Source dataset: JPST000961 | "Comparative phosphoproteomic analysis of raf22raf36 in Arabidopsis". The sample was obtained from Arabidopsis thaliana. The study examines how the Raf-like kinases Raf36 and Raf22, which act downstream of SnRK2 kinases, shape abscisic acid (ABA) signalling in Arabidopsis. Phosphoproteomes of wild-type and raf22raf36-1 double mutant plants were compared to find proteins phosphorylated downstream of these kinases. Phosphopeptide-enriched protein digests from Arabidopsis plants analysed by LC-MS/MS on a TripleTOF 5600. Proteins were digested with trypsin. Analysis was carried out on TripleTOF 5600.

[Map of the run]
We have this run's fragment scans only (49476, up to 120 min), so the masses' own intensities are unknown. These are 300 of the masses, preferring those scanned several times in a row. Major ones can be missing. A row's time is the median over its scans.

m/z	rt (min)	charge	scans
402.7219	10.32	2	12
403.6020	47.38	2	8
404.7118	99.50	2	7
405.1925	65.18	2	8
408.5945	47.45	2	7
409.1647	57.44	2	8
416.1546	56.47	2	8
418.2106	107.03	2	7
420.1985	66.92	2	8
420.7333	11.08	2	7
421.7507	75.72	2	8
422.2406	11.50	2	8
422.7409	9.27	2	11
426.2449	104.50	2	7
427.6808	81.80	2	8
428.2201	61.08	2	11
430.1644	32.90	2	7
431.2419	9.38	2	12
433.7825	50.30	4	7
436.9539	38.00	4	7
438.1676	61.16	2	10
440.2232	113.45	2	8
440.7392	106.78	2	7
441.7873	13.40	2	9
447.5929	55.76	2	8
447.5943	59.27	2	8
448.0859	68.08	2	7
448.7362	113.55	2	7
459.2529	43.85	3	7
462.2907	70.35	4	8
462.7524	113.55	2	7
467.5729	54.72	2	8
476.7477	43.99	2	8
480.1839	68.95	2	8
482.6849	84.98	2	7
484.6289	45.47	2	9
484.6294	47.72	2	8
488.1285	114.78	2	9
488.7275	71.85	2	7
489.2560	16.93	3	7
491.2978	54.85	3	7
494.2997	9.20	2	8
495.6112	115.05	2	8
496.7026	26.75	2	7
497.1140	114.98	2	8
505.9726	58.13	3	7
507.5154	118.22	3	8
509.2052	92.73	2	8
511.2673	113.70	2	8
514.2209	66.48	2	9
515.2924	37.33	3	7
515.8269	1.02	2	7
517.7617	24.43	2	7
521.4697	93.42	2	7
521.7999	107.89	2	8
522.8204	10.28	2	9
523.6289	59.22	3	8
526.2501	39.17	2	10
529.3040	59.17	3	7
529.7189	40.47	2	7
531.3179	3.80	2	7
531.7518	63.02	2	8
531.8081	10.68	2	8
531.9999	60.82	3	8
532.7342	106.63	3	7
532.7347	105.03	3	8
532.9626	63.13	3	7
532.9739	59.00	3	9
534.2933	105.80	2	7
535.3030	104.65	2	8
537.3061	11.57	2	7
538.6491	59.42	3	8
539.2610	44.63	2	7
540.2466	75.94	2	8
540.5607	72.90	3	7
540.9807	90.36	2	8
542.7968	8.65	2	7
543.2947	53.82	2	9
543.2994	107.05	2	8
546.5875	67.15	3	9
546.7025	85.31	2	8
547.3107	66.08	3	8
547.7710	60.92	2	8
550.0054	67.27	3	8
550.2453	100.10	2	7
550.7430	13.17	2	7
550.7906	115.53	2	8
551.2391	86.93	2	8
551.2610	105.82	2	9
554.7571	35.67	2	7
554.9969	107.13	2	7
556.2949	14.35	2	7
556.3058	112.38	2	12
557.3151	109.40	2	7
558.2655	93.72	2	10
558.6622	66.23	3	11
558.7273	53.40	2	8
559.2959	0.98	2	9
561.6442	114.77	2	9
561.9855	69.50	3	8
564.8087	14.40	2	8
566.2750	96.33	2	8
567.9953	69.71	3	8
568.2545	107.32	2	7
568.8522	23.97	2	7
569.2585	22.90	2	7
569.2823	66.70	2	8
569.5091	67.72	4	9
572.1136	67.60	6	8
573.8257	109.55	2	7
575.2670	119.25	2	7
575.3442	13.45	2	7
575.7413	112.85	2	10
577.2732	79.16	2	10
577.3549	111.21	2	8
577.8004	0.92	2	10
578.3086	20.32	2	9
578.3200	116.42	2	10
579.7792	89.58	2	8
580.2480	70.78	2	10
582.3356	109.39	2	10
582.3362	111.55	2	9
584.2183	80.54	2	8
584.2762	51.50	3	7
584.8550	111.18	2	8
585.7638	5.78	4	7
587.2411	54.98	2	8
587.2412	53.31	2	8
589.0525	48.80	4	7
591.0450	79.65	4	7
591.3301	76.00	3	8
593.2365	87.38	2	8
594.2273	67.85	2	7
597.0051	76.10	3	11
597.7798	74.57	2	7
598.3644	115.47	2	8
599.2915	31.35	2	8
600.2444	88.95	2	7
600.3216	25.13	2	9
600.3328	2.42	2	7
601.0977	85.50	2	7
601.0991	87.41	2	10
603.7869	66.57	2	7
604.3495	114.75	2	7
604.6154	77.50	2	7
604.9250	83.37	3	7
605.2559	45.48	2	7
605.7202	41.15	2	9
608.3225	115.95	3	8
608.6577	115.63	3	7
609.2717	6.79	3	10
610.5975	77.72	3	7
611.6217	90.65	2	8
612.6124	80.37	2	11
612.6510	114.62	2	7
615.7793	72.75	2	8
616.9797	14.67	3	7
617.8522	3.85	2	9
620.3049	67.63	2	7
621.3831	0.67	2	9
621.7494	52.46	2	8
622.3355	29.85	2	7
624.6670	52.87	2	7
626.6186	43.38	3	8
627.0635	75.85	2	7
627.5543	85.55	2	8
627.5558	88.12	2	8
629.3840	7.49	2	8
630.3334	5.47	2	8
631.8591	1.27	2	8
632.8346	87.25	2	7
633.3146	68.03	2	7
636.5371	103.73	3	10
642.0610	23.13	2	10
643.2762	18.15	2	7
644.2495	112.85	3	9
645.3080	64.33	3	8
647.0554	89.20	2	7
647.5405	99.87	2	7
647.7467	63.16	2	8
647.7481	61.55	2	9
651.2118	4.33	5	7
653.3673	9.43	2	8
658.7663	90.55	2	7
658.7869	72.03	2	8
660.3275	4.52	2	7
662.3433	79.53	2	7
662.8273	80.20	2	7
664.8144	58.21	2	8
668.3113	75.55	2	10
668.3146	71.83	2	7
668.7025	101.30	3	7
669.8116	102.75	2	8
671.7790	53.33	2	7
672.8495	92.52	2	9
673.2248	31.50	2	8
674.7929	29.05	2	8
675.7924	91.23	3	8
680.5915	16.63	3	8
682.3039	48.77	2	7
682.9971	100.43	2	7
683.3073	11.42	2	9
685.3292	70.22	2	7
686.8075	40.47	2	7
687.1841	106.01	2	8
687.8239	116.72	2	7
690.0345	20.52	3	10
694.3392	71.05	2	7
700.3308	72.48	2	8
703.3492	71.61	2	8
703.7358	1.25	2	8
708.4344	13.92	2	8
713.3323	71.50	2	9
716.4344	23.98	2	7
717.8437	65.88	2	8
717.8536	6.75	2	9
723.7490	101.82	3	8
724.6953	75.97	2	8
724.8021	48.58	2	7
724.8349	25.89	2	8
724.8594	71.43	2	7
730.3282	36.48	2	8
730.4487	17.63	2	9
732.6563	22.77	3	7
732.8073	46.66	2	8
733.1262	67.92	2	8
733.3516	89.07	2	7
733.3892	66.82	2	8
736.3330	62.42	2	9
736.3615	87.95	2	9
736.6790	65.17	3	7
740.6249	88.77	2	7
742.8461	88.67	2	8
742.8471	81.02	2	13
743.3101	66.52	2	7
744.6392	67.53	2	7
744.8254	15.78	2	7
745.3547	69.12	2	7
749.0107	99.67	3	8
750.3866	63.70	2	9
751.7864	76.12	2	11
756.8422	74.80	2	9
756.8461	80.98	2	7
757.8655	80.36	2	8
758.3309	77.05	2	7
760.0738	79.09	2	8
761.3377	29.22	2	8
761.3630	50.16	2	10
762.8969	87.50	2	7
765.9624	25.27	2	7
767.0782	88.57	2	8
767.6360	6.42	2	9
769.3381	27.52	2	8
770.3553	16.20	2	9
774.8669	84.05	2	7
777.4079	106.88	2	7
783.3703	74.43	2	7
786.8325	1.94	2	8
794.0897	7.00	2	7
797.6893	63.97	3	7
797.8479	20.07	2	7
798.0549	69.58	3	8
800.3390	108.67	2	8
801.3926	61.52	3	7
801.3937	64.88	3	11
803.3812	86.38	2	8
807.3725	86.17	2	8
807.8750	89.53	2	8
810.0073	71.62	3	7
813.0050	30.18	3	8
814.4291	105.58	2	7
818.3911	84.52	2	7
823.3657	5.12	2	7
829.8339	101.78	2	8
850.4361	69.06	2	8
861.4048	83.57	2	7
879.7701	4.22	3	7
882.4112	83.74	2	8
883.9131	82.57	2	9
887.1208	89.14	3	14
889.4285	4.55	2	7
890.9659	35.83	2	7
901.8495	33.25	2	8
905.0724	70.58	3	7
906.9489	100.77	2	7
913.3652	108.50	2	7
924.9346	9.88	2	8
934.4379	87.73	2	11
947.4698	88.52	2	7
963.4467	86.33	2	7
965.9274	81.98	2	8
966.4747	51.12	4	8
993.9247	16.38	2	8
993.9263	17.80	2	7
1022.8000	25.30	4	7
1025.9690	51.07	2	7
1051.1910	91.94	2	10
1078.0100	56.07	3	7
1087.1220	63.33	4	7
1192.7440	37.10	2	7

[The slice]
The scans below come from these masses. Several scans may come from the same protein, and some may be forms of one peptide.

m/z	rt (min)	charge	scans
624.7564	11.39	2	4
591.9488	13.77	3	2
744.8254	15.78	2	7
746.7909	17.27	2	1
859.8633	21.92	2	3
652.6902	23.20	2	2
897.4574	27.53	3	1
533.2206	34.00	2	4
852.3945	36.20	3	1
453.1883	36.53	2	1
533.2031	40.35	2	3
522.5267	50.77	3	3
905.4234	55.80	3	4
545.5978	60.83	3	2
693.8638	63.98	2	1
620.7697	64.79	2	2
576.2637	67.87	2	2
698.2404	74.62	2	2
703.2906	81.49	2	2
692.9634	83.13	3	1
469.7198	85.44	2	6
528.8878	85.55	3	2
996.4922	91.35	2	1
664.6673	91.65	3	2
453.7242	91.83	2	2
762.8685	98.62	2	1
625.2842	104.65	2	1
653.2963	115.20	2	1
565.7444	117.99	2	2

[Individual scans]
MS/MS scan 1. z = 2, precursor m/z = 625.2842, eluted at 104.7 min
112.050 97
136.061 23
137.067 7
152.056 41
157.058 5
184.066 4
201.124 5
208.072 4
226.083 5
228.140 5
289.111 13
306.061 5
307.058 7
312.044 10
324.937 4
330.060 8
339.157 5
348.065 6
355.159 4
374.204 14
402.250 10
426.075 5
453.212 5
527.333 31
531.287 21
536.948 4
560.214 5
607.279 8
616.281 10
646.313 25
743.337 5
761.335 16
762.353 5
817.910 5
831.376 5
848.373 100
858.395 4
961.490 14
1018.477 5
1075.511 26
Candidate: SSGGLSDDEINR
Certainty: 0.99
Also possible: none close
From: Heat shock 70 kDa protein 9, mitochondrial (HSP70-9, Q8GUM2)
Annotated peaks:
848.373,y7
1075.511,y10
646.313,y5
531.287,y4
761.335,y6
289.111,b4
402.250,y3
616.281,parent-H2O^2
201.124,internal LS
1018.477,y9
157.058,b2-H2O
743.337,y6-H2O

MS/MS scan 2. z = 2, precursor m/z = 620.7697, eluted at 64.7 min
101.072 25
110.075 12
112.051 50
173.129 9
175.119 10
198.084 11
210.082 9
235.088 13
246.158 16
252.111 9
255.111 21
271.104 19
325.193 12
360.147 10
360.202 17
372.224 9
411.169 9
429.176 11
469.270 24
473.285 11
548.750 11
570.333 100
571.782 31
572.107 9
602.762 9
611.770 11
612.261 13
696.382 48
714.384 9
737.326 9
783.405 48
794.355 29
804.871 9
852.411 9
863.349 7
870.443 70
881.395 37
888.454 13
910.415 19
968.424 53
Candidate: GSQSSGS(ph)PINAR
Certainty: 0.99
Also possible: none close
From: Exocyst complex component SEC5A (SEC5A, Q8S3U9)
Annotated peaks:
570.333,y5
870.443,y9-H3PO4
968.424,y9
696.382,y7-H3PO4
783.405,y8-H3PO4
881.395,y8
571.782,parent-H3PO4^2
794.355,y7
101.072,Imm-Q
255.111,b3-H2O
360.202,y3
246.158,y2
612.261,parent-NH3^2
429.176,b5-H2O
548.750,y10^2
611.770,parent-H2O^2
473.285,y4
175.119,y1
360.147,b4
737.326,y6

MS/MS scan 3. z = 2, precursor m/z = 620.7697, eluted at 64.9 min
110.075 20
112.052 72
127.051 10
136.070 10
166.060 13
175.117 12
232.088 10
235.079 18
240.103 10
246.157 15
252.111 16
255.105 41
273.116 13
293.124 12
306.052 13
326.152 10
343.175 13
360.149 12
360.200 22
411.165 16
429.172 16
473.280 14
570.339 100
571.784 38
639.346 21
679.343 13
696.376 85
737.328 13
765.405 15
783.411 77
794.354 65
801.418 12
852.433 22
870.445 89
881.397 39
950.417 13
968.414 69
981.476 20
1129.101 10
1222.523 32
Same precursor as scan 2 and at about the same time. Shared peaks include that scan's y2, y3, y4, y5, y6, y7, y8 and y9.
Candidate: GSQSSGS(ph)PINAR
Certainty: 0.99
Also possible: none close
From: Exocyst complex component SEC5A (SEC5A, Q8S3U9)
Annotated peaks:
570.339,y5
870.445,y9-H3PO4
696.376,y7-H3PO4
783.411,y8-H3PO4
968.414,y9
794.354,y7
255.105,b3-H2O
881.397,y8
571.784,parent-H3PO4^2
360.200,y3
639.346,y6-H3PO4
429.172,b5-H2O
246.157,y2
473.280,y4
273.116,b3
950.417,y9-H2O
343.175,y3-NH3
737.328,y6
175.117,y1
360.149,b4
127.051,b2-H2O

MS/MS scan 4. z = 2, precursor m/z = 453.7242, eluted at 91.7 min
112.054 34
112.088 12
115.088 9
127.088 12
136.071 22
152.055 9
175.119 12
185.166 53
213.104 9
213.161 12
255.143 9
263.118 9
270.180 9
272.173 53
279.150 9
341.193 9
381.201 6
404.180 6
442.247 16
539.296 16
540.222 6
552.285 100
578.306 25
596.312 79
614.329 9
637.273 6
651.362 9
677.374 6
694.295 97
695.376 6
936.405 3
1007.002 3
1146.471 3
Candidate: LVGPTS(ph)PR
Certainty: 0.98
Also possible: none close
From: Kinesin-like protein KIN-14J (KIN14J, B3H6Z8)
Annotated peaks:
694.295,y6
596.312,y6-H3PO4
185.166,a2
272.173,y2
442.247,y4-H3PO4
539.296,y5-H3PO4
112.088,Imm-R-NH3
175.119,y1
213.161,b2
255.143,y2-NH3
270.180,b3
341.193,y3-H3PO4
540.222,y4
637.273,y5
695.376,y7-H3PO4

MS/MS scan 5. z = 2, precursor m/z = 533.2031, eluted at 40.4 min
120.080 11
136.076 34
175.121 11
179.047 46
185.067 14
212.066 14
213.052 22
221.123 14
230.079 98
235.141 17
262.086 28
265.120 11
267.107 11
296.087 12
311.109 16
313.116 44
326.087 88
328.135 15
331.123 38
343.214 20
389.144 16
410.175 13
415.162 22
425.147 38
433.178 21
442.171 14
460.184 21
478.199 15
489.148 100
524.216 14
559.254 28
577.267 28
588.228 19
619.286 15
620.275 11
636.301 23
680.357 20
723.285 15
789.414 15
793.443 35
Candidate: DNTFVYM(ox)C(cam)
Certainty: 0.99
Also possible: none close
From: Ferredoxin--NADP reductase, leaf isozyme 1, chloroplastic (LFNR1, Q9FKW6) (or a close relative)
Annotated peaks:
489.148,y3
230.079,b2
326.087,y2
179.047,y1
313.116,b3-H2O
331.123,b3
136.076,Imm-Y
262.086,y2-CH4SO
559.254,b5-H2O
577.267,b5
213.052,b2-NH3
460.184,b4-H2O
588.228,y4
311.109,internal YM(ox)
723.285,b6-NH3
478.199,b4
212.066,b2-H2O
410.175,internal VYM(ox)
120.080,Imm-F

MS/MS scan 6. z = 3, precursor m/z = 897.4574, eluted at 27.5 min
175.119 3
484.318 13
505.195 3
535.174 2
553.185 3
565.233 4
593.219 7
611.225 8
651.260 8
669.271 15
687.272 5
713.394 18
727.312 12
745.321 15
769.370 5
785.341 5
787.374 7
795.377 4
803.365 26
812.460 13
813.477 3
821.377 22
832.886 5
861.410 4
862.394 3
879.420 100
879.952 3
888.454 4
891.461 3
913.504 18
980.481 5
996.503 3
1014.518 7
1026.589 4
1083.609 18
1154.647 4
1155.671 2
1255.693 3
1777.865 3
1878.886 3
Candidate: LEGDSATIQVYEETAGLTVNDPVLR
Certainty: 0.99
Also possible: none close
From: V-type proton ATPase catalytic subunit A (VHA-A, O23654)
Annotated peaks:
913.504,y8
1083.609,y10
713.394,y6
484.318,y4
812.460,y7
787.374,b8
1014.518,b10
769.370,b8-H2O
1026.589,y9
888.454,y16^2
1154.647,y11
1878.886,b18
996.503,b10-H2O
1777.865,b17
175.119,y1
1255.693,y12
879.952,y16-NH3^2
891.461,parent-H2O^3

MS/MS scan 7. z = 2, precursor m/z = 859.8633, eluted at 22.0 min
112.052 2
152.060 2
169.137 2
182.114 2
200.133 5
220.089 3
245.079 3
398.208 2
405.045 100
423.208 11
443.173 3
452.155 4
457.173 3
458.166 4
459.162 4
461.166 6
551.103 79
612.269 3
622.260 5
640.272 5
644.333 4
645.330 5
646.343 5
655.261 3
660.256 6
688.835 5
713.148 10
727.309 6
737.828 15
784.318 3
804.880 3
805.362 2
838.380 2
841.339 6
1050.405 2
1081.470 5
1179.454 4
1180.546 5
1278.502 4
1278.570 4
Candidate: DEPVVENGSTFSET(ph)K
Certainty: 0.75
Also possible: DEPVVENGSTFS(ph)ETK (confidence 0.10); something unlisted (confidence 0.15)
Localization is not certain.
From: Acyl-CoA-binding domain-containing protein 4 (ACBP4, Q9MA55), if the peptide is right
Annotated peaks for the leading candidate:
737.828,y13^2
688.835,y13-H3PO4^2
1081.470,y10-H3PO4
1180.546,y11-H3PO4
1278.502,y11
1179.454,y10
457.173,y3
245.079,b2
1050.405,y9
838.380,y8-H3PO4

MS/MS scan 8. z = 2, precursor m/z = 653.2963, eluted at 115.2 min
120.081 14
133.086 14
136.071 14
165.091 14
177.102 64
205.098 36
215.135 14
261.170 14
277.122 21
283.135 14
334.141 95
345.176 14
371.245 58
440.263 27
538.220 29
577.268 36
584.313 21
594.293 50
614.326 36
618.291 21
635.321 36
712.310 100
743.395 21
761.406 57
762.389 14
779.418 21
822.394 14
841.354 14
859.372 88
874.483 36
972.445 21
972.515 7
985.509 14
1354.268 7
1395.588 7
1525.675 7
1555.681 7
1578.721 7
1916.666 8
Candidate: GFELFSSS(ph)PVR
Certainty: 0.95
Also possible: none close
From: Protein OBERON 4 (OBE4, Q84TI3)
Annotated peaks:
712.310,y6
334.141,b3
859.372,y7
177.102,a2
371.245,y3
761.406,y7-H3PO4
594.293,b5
205.098,b2
614.326,y6-H3PO4
874.483,y8-H3PO4
440.263,y4-H3PO4
277.122,internal FE
972.445,y8
120.081,Imm-F
841.354,y7-H2O

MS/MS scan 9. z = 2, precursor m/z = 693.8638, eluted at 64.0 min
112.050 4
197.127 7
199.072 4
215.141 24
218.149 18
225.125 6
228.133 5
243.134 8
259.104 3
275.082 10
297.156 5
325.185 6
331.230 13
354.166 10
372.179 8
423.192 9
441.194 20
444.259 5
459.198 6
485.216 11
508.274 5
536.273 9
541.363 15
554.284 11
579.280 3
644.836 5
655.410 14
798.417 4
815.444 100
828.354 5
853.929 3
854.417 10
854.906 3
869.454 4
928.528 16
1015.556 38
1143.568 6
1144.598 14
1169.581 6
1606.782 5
Candidate: ELESIC(cam)NPIIAK
Certainty: 0.90
Also possible: none close
From: Heat shock 70 kDa protein 1 (HSP70-1, P22953) (or a close relative)
Annotated peaks:
815.444,y7
1015.556,y9
215.141,a2
441.194,b4-H2O
218.149,y2
928.528,y8
541.363,y5
655.410,y6
1144.598,y10
331.230,y3
554.284,b5-H2O
485.216,internal IC(cam)NP
275.082,internal C(cam)N
354.166,b3-H2O
243.134,b2
372.179,b3
225.125,b2-H2O
1169.581,b10
325.185,internal NPI
828.354,b7-H2O
798.417,y7-NH3

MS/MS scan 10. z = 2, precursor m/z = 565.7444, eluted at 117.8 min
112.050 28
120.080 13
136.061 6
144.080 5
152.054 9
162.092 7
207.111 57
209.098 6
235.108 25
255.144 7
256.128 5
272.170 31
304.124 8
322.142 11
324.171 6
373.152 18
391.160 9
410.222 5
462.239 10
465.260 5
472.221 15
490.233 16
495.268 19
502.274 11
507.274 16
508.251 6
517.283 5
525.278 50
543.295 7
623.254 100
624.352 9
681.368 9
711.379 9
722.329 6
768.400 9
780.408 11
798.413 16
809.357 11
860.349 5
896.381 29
Candidate: SFSSVPSS(ph)PR
Certainty: 0.90
Also possible: SFSSVPS(ph)SPR (confidence 0.05)
Localization is not certain.
From: Uncharacterized protein MCI2.1 (MCI2.1, Q94EZ5)
Annotated peaks for the leading candidate:
623.254,y5
207.111,a2
525.278,y5-H3PO4
272.170,y2
896.381,y8
235.108,b2
798.413,y8-H3PO4
490.233,b5-H2O
120.080,Imm-F
809.357,y7
322.142,b3
391.160,b4-H2O
624.352,y6-H3PO4
711.379,y7-H3PO4
304.124,b3-H2O
255.144,y2-NH3
722.329,y6

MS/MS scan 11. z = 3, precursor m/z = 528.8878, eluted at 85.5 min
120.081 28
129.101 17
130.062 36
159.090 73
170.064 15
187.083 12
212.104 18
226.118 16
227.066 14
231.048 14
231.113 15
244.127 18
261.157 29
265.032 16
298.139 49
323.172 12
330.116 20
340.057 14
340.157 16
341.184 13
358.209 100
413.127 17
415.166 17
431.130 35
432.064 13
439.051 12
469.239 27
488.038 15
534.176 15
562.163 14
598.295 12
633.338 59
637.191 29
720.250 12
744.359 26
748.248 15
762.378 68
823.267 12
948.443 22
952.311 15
Candidate: DC(gsh)LWEFQPNK
Certainty: 0.85
Also possible: something unlisted (confidence 0.15)
From: V-type proton ATPase catalytic subunit A (VHA-A, O23654)
Annotated peaks:
358.209,y3
159.090,Imm-W
762.378,y6
633.338,y5
637.191,b3
261.157,y2
120.081,Imm-F
469.239,y4-NH3
744.359,y6-H2O
948.443,y7
244.127,y2-NH3
212.104,internal PN
129.101,y1-H2O
226.118,internal QP
952.311,b5
341.184,y3-NH3
823.267,b4

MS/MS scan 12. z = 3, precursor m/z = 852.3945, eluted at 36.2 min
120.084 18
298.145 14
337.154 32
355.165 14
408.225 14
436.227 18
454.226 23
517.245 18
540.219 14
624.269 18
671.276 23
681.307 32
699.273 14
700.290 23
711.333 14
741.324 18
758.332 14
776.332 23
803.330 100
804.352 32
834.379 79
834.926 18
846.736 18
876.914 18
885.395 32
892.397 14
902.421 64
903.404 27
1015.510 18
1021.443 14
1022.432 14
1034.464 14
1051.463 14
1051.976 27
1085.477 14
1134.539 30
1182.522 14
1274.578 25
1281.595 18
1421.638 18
Candidate: EPQVPC(cam)YFIFGDSLVDNGNNNR
Certainty: 0.90
Also possible: none close
From: GDSL esterase/lipase At1g29660 (At1g29660, Q9C7N5)
Annotated peaks:
803.330,y7
902.421,y8
885.395,y8-NH3
337.154,b3-H2O
681.307,internal PC(cam)YFI
1134.539,b9
1274.578,y12
454.226,b4
671.276,y6-NH3
1281.595,b10
1421.638,y13
436.227,b4-H2O
1015.510,y9
120.084,Imm-F
517.245,y4
1051.463,y18^2
355.165,b3
408.225,internal FIF
711.333,y13^2
1021.443,b8
1085.477,y10-NH3

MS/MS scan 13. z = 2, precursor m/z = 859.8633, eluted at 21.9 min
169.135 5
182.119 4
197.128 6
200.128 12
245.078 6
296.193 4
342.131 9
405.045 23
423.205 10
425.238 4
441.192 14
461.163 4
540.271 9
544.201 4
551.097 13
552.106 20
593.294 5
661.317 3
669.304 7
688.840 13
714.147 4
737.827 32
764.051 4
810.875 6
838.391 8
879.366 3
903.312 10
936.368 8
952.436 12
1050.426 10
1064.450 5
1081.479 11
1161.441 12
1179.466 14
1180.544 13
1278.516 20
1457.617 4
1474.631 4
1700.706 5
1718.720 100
Candidate: DEPVVENGSTFSET(ph)K
Certainty: 0.60
Also possible: DEPVVENGSTFS(ph)ETK (confidence 0.35)
Localization is not certain.
From: Acyl-CoA-binding domain-containing protein 4 (ACBP4, Q9MA55)
Annotated peaks for the leading candidate:
1718.720,parent
737.827,y13^2
1278.516,y11
1179.466,y10
441.192,b4
688.840,y13-H3PO4^2
1180.544,y11-H3PO4
952.436,y9-H3PO4
1161.441,y10-H2O
1081.479,y10-H3PO4
1050.426,y9
540.271,b5
342.131,b3
936.368,y8
838.391,y8-H3PO4
669.304,b6
810.875,parent-H3PO4^2
245.078,b2
197.128,internal PV
593.294,y5-H3PO4
169.135,internal PV-CO
1457.617,y13-NH3
544.201,y4
425.238,internal EPVV
1474.631,y13
879.366,y7

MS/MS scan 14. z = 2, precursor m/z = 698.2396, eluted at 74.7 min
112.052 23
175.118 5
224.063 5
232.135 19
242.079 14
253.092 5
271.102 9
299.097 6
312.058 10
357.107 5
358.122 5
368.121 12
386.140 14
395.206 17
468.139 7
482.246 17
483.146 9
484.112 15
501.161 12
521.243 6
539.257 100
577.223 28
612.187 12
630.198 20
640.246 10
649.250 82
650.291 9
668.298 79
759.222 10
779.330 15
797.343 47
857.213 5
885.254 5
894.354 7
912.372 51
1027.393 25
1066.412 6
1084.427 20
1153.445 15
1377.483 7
Candidate: SGS(ph)GDDEEGSYGR
Certainty: 0.98
Also possible: none close
From: Uncharacterized protein At5g39570 (At5g39570, Q9FKA5)
Annotated peaks:
539.257,y5
649.250,parent-H3PO4^2
668.298,y6
912.372,y8
797.343,y7
577.223,y11-H3PO4^2
1027.393,y9
630.198,b7-H3PO4
1084.427,y10
395.206,y3
484.112,b5
1153.445,y11-H3PO4
779.330,y7-H2O
501.161,b6-H3PO4
312.058,b3
650.291,y6-H2O
271.102,b4-H3PO4
894.354,y8-H2O
521.243,y5-H2O
1066.412,y10-H2O
857.213,b8
175.118,y1

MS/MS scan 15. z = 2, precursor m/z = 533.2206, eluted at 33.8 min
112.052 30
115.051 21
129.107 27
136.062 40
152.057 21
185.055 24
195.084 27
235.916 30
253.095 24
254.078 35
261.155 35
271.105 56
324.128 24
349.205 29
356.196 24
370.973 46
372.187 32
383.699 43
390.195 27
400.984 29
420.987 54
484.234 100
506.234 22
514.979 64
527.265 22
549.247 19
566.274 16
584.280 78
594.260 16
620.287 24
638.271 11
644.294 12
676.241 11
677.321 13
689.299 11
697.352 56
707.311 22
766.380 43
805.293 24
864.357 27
Candidate: SNS(ph)LGHENK
Certainty: 0.99
Also possible: none close
From: Protein transport protein SEC16A homolog (MAG5, Q9FGK9)
Annotated peaks:
484.234,parent-H3PO4^2
584.280,y5
271.105,b3-H3PO4
697.352,y6
383.699,y7-H3PO4^2
766.380,y7-H3PO4
261.155,y2
372.187,y3-H2O
390.195,y3
864.357,y7
805.293,b7
185.055,b2-NH3
324.128,internal GHE
527.265,y4
707.311,b7-H3PO4
566.274,y5-H2O
676.241,b6

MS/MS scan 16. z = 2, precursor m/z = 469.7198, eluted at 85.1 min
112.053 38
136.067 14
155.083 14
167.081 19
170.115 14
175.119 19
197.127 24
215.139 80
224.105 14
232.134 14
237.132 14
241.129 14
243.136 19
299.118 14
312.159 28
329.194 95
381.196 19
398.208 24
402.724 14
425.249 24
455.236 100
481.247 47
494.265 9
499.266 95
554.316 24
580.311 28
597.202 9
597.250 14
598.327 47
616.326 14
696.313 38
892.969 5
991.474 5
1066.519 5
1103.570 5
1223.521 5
Candidate: EIVTS(ph)PGR
Certainty: 0.90
Also possible: none close
From: Cyclin-dependent kinase C-1 (CDKC-1, Q9LFT8) (or a close relative)
Annotated peaks:
329.194,y3
499.266,y5-H3PO4
215.139,a2
598.327,y6-H3PO4
696.313,y6
398.208,y4-H3PO4
175.119,y1
243.136,b2
155.083,internal PG
299.118,y5^2
597.250,y5

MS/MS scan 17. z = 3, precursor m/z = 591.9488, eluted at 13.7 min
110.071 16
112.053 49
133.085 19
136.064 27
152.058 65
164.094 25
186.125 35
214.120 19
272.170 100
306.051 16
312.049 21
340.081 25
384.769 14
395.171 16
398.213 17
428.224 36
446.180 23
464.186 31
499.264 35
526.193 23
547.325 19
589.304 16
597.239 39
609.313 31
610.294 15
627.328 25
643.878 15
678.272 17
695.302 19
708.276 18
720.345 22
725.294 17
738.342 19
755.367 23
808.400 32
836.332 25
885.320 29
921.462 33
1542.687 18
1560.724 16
Candidate: NVEQHSLLQQASS(ph)PR
Certainty: 0.98
Also possible: none close
From: Zinc finger CCCH domain-containing protein 56 (At5g12850, Q9LXV4)
Annotated peaks:
272.170,y2
597.239,y5
428.224,y4-H3PO4
499.264,y5-H3PO4
186.125,a2
921.462,b8
808.400,b7
836.332,y7-NH3
627.328,y6-H3PO4
526.193,y4
755.367,y7-H3PO4
214.120,b2
695.302,b6
708.276,y6-NH3
1542.687,y13-H2O
678.272,b6-NH3
725.294,y6
110.071,Imm-H
589.304,b10^2
1560.724,y13

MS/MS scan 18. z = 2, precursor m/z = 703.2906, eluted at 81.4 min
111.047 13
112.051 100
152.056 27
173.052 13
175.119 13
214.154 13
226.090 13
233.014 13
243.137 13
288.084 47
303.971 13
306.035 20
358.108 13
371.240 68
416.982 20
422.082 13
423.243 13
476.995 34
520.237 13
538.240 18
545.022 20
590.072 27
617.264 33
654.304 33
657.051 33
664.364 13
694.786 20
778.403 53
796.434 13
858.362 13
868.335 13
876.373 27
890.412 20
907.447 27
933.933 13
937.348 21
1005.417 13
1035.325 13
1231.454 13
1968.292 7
Candidate: GDDLENSHS(ph)PVR
Certainty: 0.95
Also possible: none close
From: Uncharacterized protein F15G16.80 (F15G16.80, Q9M369)
Annotated peaks:
371.240,y3
778.403,y7-H3PO4
288.084,b3
617.264,y10^2
654.304,parent-H3PO4^2
876.373,y7
907.447,y8-H3PO4
937.348,b9-H3PO4
694.786,parent-NH3^2
538.240,y4
175.119,y1
520.237,y4-H2O
664.364,y6-H3PO4
858.362,y7-H2O
868.335,b8
1005.417,y8
1035.325,b9
1231.454,b11

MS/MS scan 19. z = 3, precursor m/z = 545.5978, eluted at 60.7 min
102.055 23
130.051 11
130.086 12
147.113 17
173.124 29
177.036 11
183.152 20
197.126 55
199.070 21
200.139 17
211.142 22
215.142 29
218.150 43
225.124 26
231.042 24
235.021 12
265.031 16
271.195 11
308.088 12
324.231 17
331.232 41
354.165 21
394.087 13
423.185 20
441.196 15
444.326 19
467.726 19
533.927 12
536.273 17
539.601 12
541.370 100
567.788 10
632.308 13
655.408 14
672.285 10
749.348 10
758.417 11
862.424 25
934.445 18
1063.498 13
Compared with scan 9, the neutral mass is about 248.06 Da heavier. Recurring here: scan 9's y2, y3, y5 and y6. Moved by the same mass: that scan's y7 to 1063.498.
Candidate: ELESIC(gsh)NPIIAK
Certainty: 0.90
Also possible: none close
From: Heat shock 70 kDa protein 1 (HSP70-1, P22953) (or a close relative)
Annotated peaks:
541.370,y5
218.150,y2
331.232,y3
215.142,a2
225.124,b2-H2O
102.055,a1
211.142,internal PI
354.165,b3-H2O
444.326,y4
200.139,y2-H2O
324.231,internal PII
147.113,y1
441.196,b4-H2O
655.408,y6
1063.498,y7
632.308,y9^2
130.086,y1-NH3
539.601,parent-H2O^3

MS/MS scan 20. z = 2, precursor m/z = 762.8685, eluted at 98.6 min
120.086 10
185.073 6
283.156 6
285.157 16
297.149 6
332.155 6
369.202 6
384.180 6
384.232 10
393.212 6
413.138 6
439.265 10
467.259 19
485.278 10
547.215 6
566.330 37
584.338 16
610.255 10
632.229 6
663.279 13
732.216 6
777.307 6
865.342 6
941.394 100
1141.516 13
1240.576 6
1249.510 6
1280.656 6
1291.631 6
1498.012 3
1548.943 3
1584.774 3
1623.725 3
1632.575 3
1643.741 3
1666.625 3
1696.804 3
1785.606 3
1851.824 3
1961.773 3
Candidate: NAVVTVPAYFNDSQ
Certainty: 0.90
Also possible: none close
From: Heat shock 70 kDa protein 1 (HSP70-1, P22953) (or a close relative)
Annotated peaks:
941.394,y8
566.330,b6-H2O
467.259,b5-H2O
285.157,b3
584.338,b6
1141.516,y10
485.278,b5
610.255,y5
1240.576,y11
1291.631,b12

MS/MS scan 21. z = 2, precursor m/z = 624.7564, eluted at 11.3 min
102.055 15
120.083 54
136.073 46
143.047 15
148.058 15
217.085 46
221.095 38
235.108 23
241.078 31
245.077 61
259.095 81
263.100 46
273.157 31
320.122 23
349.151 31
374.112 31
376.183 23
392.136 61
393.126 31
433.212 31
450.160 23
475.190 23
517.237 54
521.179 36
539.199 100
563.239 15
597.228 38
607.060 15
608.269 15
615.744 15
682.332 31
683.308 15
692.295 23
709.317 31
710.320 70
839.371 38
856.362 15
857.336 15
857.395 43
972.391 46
Candidate: YGGDFGLFDEE
Certainty: 0.99
Also possible: none close
From: Large ribosomal subunit protein uL10y (RPP0B, Q42112)
Annotated peaks:
539.199,y4
259.095,y2-H2O
710.320,b7
392.136,y3
245.077,internal DE
120.083,Imm-F
136.073,Imm-Y
217.085,internal DE-CO
972.391,b9
857.395,b8
221.095,b2
597.228,b6
839.371,b8-H2O
521.179,y4-H2O
374.112,y3-H2O
433.212,internal DFGL
709.317,y6
692.295,b7-H2O
102.055,Imm-E
148.058,y1
615.744,parent-H2O^2
856.362,y7

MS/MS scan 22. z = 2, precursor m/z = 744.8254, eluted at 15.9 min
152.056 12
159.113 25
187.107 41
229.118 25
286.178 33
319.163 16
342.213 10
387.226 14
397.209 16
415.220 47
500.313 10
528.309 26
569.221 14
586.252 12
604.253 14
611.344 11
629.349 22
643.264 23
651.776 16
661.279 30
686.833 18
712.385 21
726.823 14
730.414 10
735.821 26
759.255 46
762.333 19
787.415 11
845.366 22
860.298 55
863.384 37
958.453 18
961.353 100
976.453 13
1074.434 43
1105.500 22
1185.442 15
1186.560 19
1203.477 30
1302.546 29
Candidate: SVVELTTGSS(ph)EDGK
Certainty: 0.65
Also possible: SVVELTTGS(ph)SEDGK (confidence 0.35)
Localization is not certain.
From: Oligouridylate-binding protein 1C (UBP1C, Q9LJH8)
Annotated peaks for the leading candidate:
961.353,y9
860.298,y8
415.220,b4
759.255,y7
1074.434,y10
187.107,b2
863.384,y9-H3PO4
286.178,b3
661.279,y7-H3PO4
1203.477,y11
1302.546,y12
735.821,parent-H2O^2
528.309,b5
159.113,a2
229.118,internal VE
643.264,y12-NH3^2
629.349,b6
1105.500,y11-H3PO4
712.385,b7-H2O
762.333,y8-H3PO4
319.163,y3
397.209,b4-H2O
651.776,y12^2
604.253,y6-H3PO4
387.226,a4
976.453,y10-H3PO4
611.344,b6-H2O
787.415,b8

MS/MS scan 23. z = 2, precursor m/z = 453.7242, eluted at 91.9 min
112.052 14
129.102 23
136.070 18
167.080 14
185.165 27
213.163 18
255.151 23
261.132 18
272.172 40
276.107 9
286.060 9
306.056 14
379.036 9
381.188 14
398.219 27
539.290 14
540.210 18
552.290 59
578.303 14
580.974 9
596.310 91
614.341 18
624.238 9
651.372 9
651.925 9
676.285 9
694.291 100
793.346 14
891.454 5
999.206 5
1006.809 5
Same precursor as scan 4 and at about the same time. Recurring here: scan 4's b2, y2, y4 and y6.
Candidate: LVGPTS(ph)PR
Certainty: 0.95
Also possible: none close
From: Kinesin-like protein KIN-14J (KIN14J, B3H6Z8)
Annotated peaks:
694.291,y6
596.310,y6-H3PO4
272.172,y2
185.165,a2
213.163,b2
540.210,y4
539.290,y5-H3PO4
793.346,y7
676.285,y6-H2O

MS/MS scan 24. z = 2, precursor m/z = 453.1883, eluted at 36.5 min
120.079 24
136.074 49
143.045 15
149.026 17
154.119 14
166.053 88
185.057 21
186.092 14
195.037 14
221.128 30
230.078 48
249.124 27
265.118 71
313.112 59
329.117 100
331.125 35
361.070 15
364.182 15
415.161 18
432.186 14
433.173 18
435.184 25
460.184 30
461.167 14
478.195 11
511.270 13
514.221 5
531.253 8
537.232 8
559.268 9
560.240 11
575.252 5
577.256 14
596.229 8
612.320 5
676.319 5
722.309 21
Compared with scan 5, the neutral mass is about 160.03 Da lighter. Shared peaks include that scan's b2, b3, b4 and b5. Moved by the same mass: that scan's y2 to 166.053 (y1 here), y3 to 329.117 (y2 here).
Candidate: DNTFVYM(ox)
Certainty: 0.99
Also possible: none close
From: Ferredoxin--NADP reductase, leaf isozyme 1, chloroplastic (LFNR1, Q9FKW6) (or a close relative)
Annotated peaks:
329.117,y2
166.053,y1
265.118,y2-CH4SO
313.112,b3-H2O
136.074,Imm-Y
230.078,b2
331.125,b3
221.128,internal TF-CO
460.184,b4-H2O
249.124,internal TF
120.079,Imm-F
722.309,b6-H2O
461.167,b4-NH3
577.256,b5
478.195,b4
560.240,b5-NH3
575.252,y4

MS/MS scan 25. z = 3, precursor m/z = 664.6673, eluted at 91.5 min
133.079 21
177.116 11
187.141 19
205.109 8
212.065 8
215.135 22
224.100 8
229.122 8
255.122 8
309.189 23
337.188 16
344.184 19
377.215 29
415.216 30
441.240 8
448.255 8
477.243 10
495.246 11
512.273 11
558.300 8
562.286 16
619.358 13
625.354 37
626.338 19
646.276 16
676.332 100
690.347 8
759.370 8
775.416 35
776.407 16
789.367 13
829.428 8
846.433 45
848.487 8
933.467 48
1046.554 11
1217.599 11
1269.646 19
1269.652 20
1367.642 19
Candidate: TLEAPLPGS(ph)LSAVNNATTR
Certainty: 0.99
Also possible: none close
From: Acyl-CoA-binding domain-containing protein 4 (ACBP4, Q9MA55)
Annotated peaks:
676.332,y6
933.467,y9
846.433,y8
625.354,b6
775.416,y7
415.216,b4
377.215,y3
1269.652,y13-H3PO4
1367.642,y13
187.141,a2
344.184,b3
562.286,y5
1217.599,b12
512.273,b5
1046.554,y10
558.300,y11-H3PO4^2
448.255,y4
829.428,y8-NH3

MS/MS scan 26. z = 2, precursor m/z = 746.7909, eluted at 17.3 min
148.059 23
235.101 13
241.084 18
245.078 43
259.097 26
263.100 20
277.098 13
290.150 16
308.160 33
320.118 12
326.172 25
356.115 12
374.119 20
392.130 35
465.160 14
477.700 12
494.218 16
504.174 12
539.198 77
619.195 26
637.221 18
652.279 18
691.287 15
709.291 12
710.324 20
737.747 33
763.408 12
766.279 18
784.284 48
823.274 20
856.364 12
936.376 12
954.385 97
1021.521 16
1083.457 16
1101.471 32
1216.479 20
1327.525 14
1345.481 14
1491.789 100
Relative to scan 21, this peptide measures about 244.07 Da heavier. The peaks in common include scan 21's y1, y3, y4 and y7. Shifted by that mass: scan 21's b2 to 465.160 (b4 here), b7 to 954.385 (b9 here), b8 to 1101.471 (b10 here), b9 to 1216.479 (b11 here).
Candidate: EDYGGDFGLFDEE
Certainty: 0.99
Also possible: none close
From: Large ribosomal subunit protein uL10y (RPP0B, Q42112)
Annotated peaks:
954.385,b9
539.198,y4
784.284,b7
245.078,b2
392.130,y3
1101.471,b10
619.195,b6-H2O
259.097,y2-H2O
148.059,y1
263.100,internal DF
374.119,y3-H2O
823.274,b8-H2O
1216.479,b11
637.221,b6
652.279,y5
766.279,b7-H2O
1083.457,b10-H2O
691.287,y6-H2O
465.160,b4
1327.525,b12-H2O
277.098,y2
504.174,b5-H2O
709.291,y6
856.364,y7
936.376,b9-H2O

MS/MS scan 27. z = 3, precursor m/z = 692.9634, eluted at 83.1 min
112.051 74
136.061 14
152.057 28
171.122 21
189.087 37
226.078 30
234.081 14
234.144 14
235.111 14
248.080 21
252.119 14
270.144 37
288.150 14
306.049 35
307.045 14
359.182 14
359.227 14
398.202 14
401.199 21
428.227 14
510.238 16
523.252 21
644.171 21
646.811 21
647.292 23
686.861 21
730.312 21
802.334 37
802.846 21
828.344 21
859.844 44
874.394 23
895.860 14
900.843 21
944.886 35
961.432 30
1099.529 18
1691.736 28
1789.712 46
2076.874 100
Candidate: TSVADGSS(ph)PPHSHNIEM(ox)SK
Certainty: 0.90
Also possible: TSVADGS(ph)SPPHSHNIEM(ox)SK (confidence 0.05)
Localization is not certain.
From: Syntaxin-122 (SYP122, Q9SVC2)
Annotated peaks for the leading candidate:
2076.874,parent
1789.712,y16
859.844,y15^2
189.087,b2
270.144,b3-H2O
802.334,y14^2
944.886,y17^2
961.432,y8
1691.736,y16-H3PO4
874.394,y7
646.811,y11^2
730.312,y12^2
234.144,y2

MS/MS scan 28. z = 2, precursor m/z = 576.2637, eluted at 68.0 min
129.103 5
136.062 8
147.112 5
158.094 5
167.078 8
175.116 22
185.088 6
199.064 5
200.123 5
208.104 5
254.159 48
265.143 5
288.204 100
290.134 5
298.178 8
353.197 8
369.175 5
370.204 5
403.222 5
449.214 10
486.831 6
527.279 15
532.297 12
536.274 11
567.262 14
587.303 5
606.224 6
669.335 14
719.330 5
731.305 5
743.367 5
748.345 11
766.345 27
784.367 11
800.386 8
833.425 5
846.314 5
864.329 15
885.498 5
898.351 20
Candidate: RPGSS(ph)PSDIR
Certainty: 0.75
Also possible: RPGS(ph)SPSDIR (confidence 0.15); RPGSSPS(ph)DIR (confidence 0.05)
Localization is not certain.
From: Nudix hydrolase 23, chloroplastic (NUDT23, P93740)
Annotated peaks for the leading candidate:
288.204,y2
254.159,b2
766.345,b8-H3PO4
175.116,y1
898.351,y8
527.279,parent-H3PO4^2
864.329,b8
567.262,parent-H2O^2
449.214,y9-H3PO4^2
167.078,internal PS-H2O
800.386,y8-H3PO4
185.088,internal PS
158.094,y1-NH3
403.222,y3
587.303,y5
743.367,y7-H3PO4
846.314,b8-H2O

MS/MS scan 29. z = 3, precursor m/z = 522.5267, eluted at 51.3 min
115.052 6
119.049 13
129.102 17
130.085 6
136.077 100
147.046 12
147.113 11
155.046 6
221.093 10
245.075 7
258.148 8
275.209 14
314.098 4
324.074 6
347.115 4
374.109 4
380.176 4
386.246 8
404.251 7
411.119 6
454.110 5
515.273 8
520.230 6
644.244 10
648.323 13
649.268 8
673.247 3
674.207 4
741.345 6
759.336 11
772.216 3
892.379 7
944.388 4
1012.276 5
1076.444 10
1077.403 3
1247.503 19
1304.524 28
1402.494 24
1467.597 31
Candidate: YGGNDS(ph)DEDEEKK
Certainty: 0.99
Also possible: none close
From: Uncharacterized protein At5g39570 (At5g39570, Q9FKA5)
Annotated peaks:
136.077,Imm-Y
1304.524,y12-H3PO4
1402.494,y12
1247.503,y11-H3PO4
129.102,y1-H2O
275.209,y2
648.323,y5
147.113,y1
1076.444,y9-H3PO4
221.093,b2
258.148,y4-H2O^2
386.246,y3-H2O
515.273,y4-H2O
404.251,y3
892.379,y7
245.075,internal DE
130.085,y1-NH3
380.176,y6-H2O^2
673.247,y11^2

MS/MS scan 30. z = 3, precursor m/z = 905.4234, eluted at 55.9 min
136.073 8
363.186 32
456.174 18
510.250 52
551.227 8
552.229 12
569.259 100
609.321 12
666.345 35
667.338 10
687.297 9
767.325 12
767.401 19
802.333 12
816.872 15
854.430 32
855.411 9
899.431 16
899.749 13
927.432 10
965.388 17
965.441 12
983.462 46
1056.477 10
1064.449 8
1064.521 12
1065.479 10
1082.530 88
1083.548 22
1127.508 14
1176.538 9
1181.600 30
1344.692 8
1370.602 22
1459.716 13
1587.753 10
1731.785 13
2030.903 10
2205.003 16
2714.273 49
Candidate: NPEDIPW(kyn)AEAGADYVVESTGVFTDK
Certainty: 0.85
Also possible: something unlisted (confidence 0.15)
From: Glyceraldehyde-3-phosphate dehydrogenase GAPC1, cytosolic (GAPC1, P25858)
Annotated peaks:
569.259,b5
1082.530,y10
510.250,y4
983.462,y9
666.345,y6
363.186,y3
854.430,y8
1181.600,y11
1370.602,b13
767.401,y7
456.174,b4
899.431,parent-H2O^3
2205.003,b21
1127.508,b10
899.749,parent-NH3^3
1459.716,y13
1731.785,b16
552.229,b5-NH3
965.441,y9-H2O
609.321,y5
1064.521,y10-H2O
927.432,b8
1056.477,b9
1587.753,y15
2030.903,b19-H2O
136.073,Imm-Y
1344.692,y12

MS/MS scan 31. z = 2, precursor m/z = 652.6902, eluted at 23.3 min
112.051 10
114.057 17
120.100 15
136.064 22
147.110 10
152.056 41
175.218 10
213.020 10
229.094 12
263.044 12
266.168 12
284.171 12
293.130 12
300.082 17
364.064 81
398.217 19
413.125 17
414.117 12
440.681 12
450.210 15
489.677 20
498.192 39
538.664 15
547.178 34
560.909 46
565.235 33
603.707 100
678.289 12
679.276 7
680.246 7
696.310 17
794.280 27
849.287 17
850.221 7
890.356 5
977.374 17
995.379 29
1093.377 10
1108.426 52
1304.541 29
Candidate: (ac)-ADS(ph)DNDS(ph)GGHK
Certainty: 0.90
Also possible: none close
From: Nuclear transcription factor Y subunit B-3 (NFYB3, O23310)
Annotated peaks:
603.707,parent-H3PO4^2
547.178,y10-H3PO4^2
794.280,y7
489.677,y9-H3PO4^2
398.217,y4
413.125,b4-H3PO4
696.310,y7-H3PO4
538.664,y9^2
284.171,y2
147.110,y1
1093.377,y10-H3PO4
680.246,y6

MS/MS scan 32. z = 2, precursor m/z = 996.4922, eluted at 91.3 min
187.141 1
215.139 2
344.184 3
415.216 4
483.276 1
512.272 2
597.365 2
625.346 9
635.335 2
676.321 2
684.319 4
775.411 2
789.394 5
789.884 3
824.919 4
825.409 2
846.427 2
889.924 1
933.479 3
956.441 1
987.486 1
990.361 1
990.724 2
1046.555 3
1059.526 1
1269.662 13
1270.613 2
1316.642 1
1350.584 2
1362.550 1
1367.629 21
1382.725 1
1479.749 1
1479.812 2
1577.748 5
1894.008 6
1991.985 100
Same neutral mass as scan 25, in a different charge state and at about the same time. Shared peaks include scan 25's b4, b5, b6, y7, y8, y9, y10 and y13.
Candidate: TLEAPLPGS(ph)LSAVNNATTR
Certainty: 0.99
Also possible: none close
From: Acyl-CoA-binding domain-containing protein 4 (ACBP4, Q9MA55)
Annotated peaks:
1991.985,parent
1367.629,y13
1269.662,y13-H3PO4
625.346,b6
789.394,y15^2
1577.748,y15
415.216,b4
824.919,y16^2
684.319,y13^2
933.479,y9
344.184,b3
1046.555,y10
775.411,y7
512.272,b5
846.427,y8
1479.812,y15-H3PO4
215.139,b2
635.335,y13-H3PO4^2
597.365,a6
1350.584,y13-NH3
1059.526,b10
187.141,a2
987.486,parent-H2O^2
1316.642,b13
1382.725,y14-H3PO4

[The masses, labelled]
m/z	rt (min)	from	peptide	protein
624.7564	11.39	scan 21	YGGDFGLFDEE	RPP0B
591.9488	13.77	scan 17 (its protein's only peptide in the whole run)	NVEQHSLLQQASS(ph)PR	At5g12850 (rests on one peptide)
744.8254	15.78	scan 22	SVVELTTGSS(ph)EDGK (site uncertain)	UBP1C
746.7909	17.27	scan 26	EDYGGDFGLFDEE	RPP0B
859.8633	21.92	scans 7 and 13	DEPVVENGSTFSET(ph)K (uncertain)	ACBP4, if the peptide is right
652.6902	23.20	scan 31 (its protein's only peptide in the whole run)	(ac)-ADS(ph)DNDS(ph)GGHK	NFYB3 (rests on one peptide)
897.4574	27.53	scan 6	LEGDSATIQVYEETAGLTVNDPVLR	VHA-A
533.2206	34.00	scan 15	SNS(ph)LGHENK	MAG5
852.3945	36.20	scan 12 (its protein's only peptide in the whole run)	EPQVPC(cam)YFIFGDSLVDNGNNNR	At1g29660 (rests on one peptide)
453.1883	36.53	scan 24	DNTFVYM(ox)	LFNR1 (or a close relative)
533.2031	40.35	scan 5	DNTFVYM(ox)C(cam)	LFNR1 (or a close relative)
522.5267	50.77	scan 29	YGGNDS(ph)DEDEEKK	At5g39570
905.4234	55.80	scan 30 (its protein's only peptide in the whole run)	NPEDIPW(kyn)AEAGADYVVESTGVFTDK	GAPC1 (rests on one peptide)
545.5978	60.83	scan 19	ELESIC(gsh)NPIIAK	HSP70-1 (or a close relative)
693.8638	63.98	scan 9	ELESIC(cam)NPIIAK	HSP70-1 (or a close relative)
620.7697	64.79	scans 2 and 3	GSQSSGS(ph)PINAR	SEC5A
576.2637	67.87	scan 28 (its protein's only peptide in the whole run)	RPGSS(ph)PSDIR (site uncertain)	NUDT23 (rests on one peptide)
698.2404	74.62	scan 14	SGS(ph)GDDEEGSYGR	At5g39570
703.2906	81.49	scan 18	GDDLENSHS(ph)PVR	F15G16.80
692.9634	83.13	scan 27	TSVADGSS(ph)PPHSHNIEM(ox)SK (site uncertain)	SYP122
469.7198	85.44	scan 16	EIVTS(ph)PGR	CDKC-1 (or a close relative)
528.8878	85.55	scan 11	DC(gsh)LWEFQPNK	VHA-A
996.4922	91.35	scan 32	TLEAPLPGS(ph)LSAVNNATTR	ACBP4
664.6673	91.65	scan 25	TLEAPLPGS(ph)LSAVNNATTR	ACBP4
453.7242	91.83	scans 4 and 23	LVGPTS(ph)PR	KIN14J
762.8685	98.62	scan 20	NAVVTVPAYFNDSQ	HSP70-1 (or a close relative)
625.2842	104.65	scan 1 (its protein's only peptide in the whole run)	SSGGLSDDEINR	HSP70-9 (rests on one peptide)
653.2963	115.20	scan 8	GFELFSSS(ph)PVR	OBE4
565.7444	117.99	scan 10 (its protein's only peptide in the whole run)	SFSSVPSS(ph)PR (site uncertain)	MCI2.1 (rests on one peptide)

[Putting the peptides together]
- Scans 5 and 24: 2 peptides of Ferredoxin--NADP reductase, leaf isozyme 1, chloroplastic (LFNR1, Q9FKW6). These scans cover residues 311-318 of its 360 residues. Each could also come from a close relative.
- Scans 6 and 11: 2 peptides of V-type proton ATPase catalytic subunit A (VHA-A, O23654). These scans cover residues 60-84 and 133-142 of its 623 residues.
- Scans 9, 19 and 20: 2 peptides of Heat shock 70 kDa protein 1 (HSP70-1, P22953). These scans cover residues 145-158 and 604-615 of its 651 residues. Each could also come from a close relative.
- Scans 13, 25 and 32: 2 peptides of Acyl-CoA-binding domain-containing protein 4 (ACBP4, Q9MA55). These scans cover residues 126-140 and 493-511 of its 668 residues. Scan 7 may belong here too.
- Scans 14 and 29: 2 peptides of Uncharacterized protein At5g39570 (At5g39570, Q9FKA5). These scans cover residues 337-349 and 352-364 of its 381 residues.
- Scans 21 and 26: 2 peptides of Large ribosomal subunit protein uL10y (RPP0B, Q42112). These scans cover residues 308-320 of its 320 residues.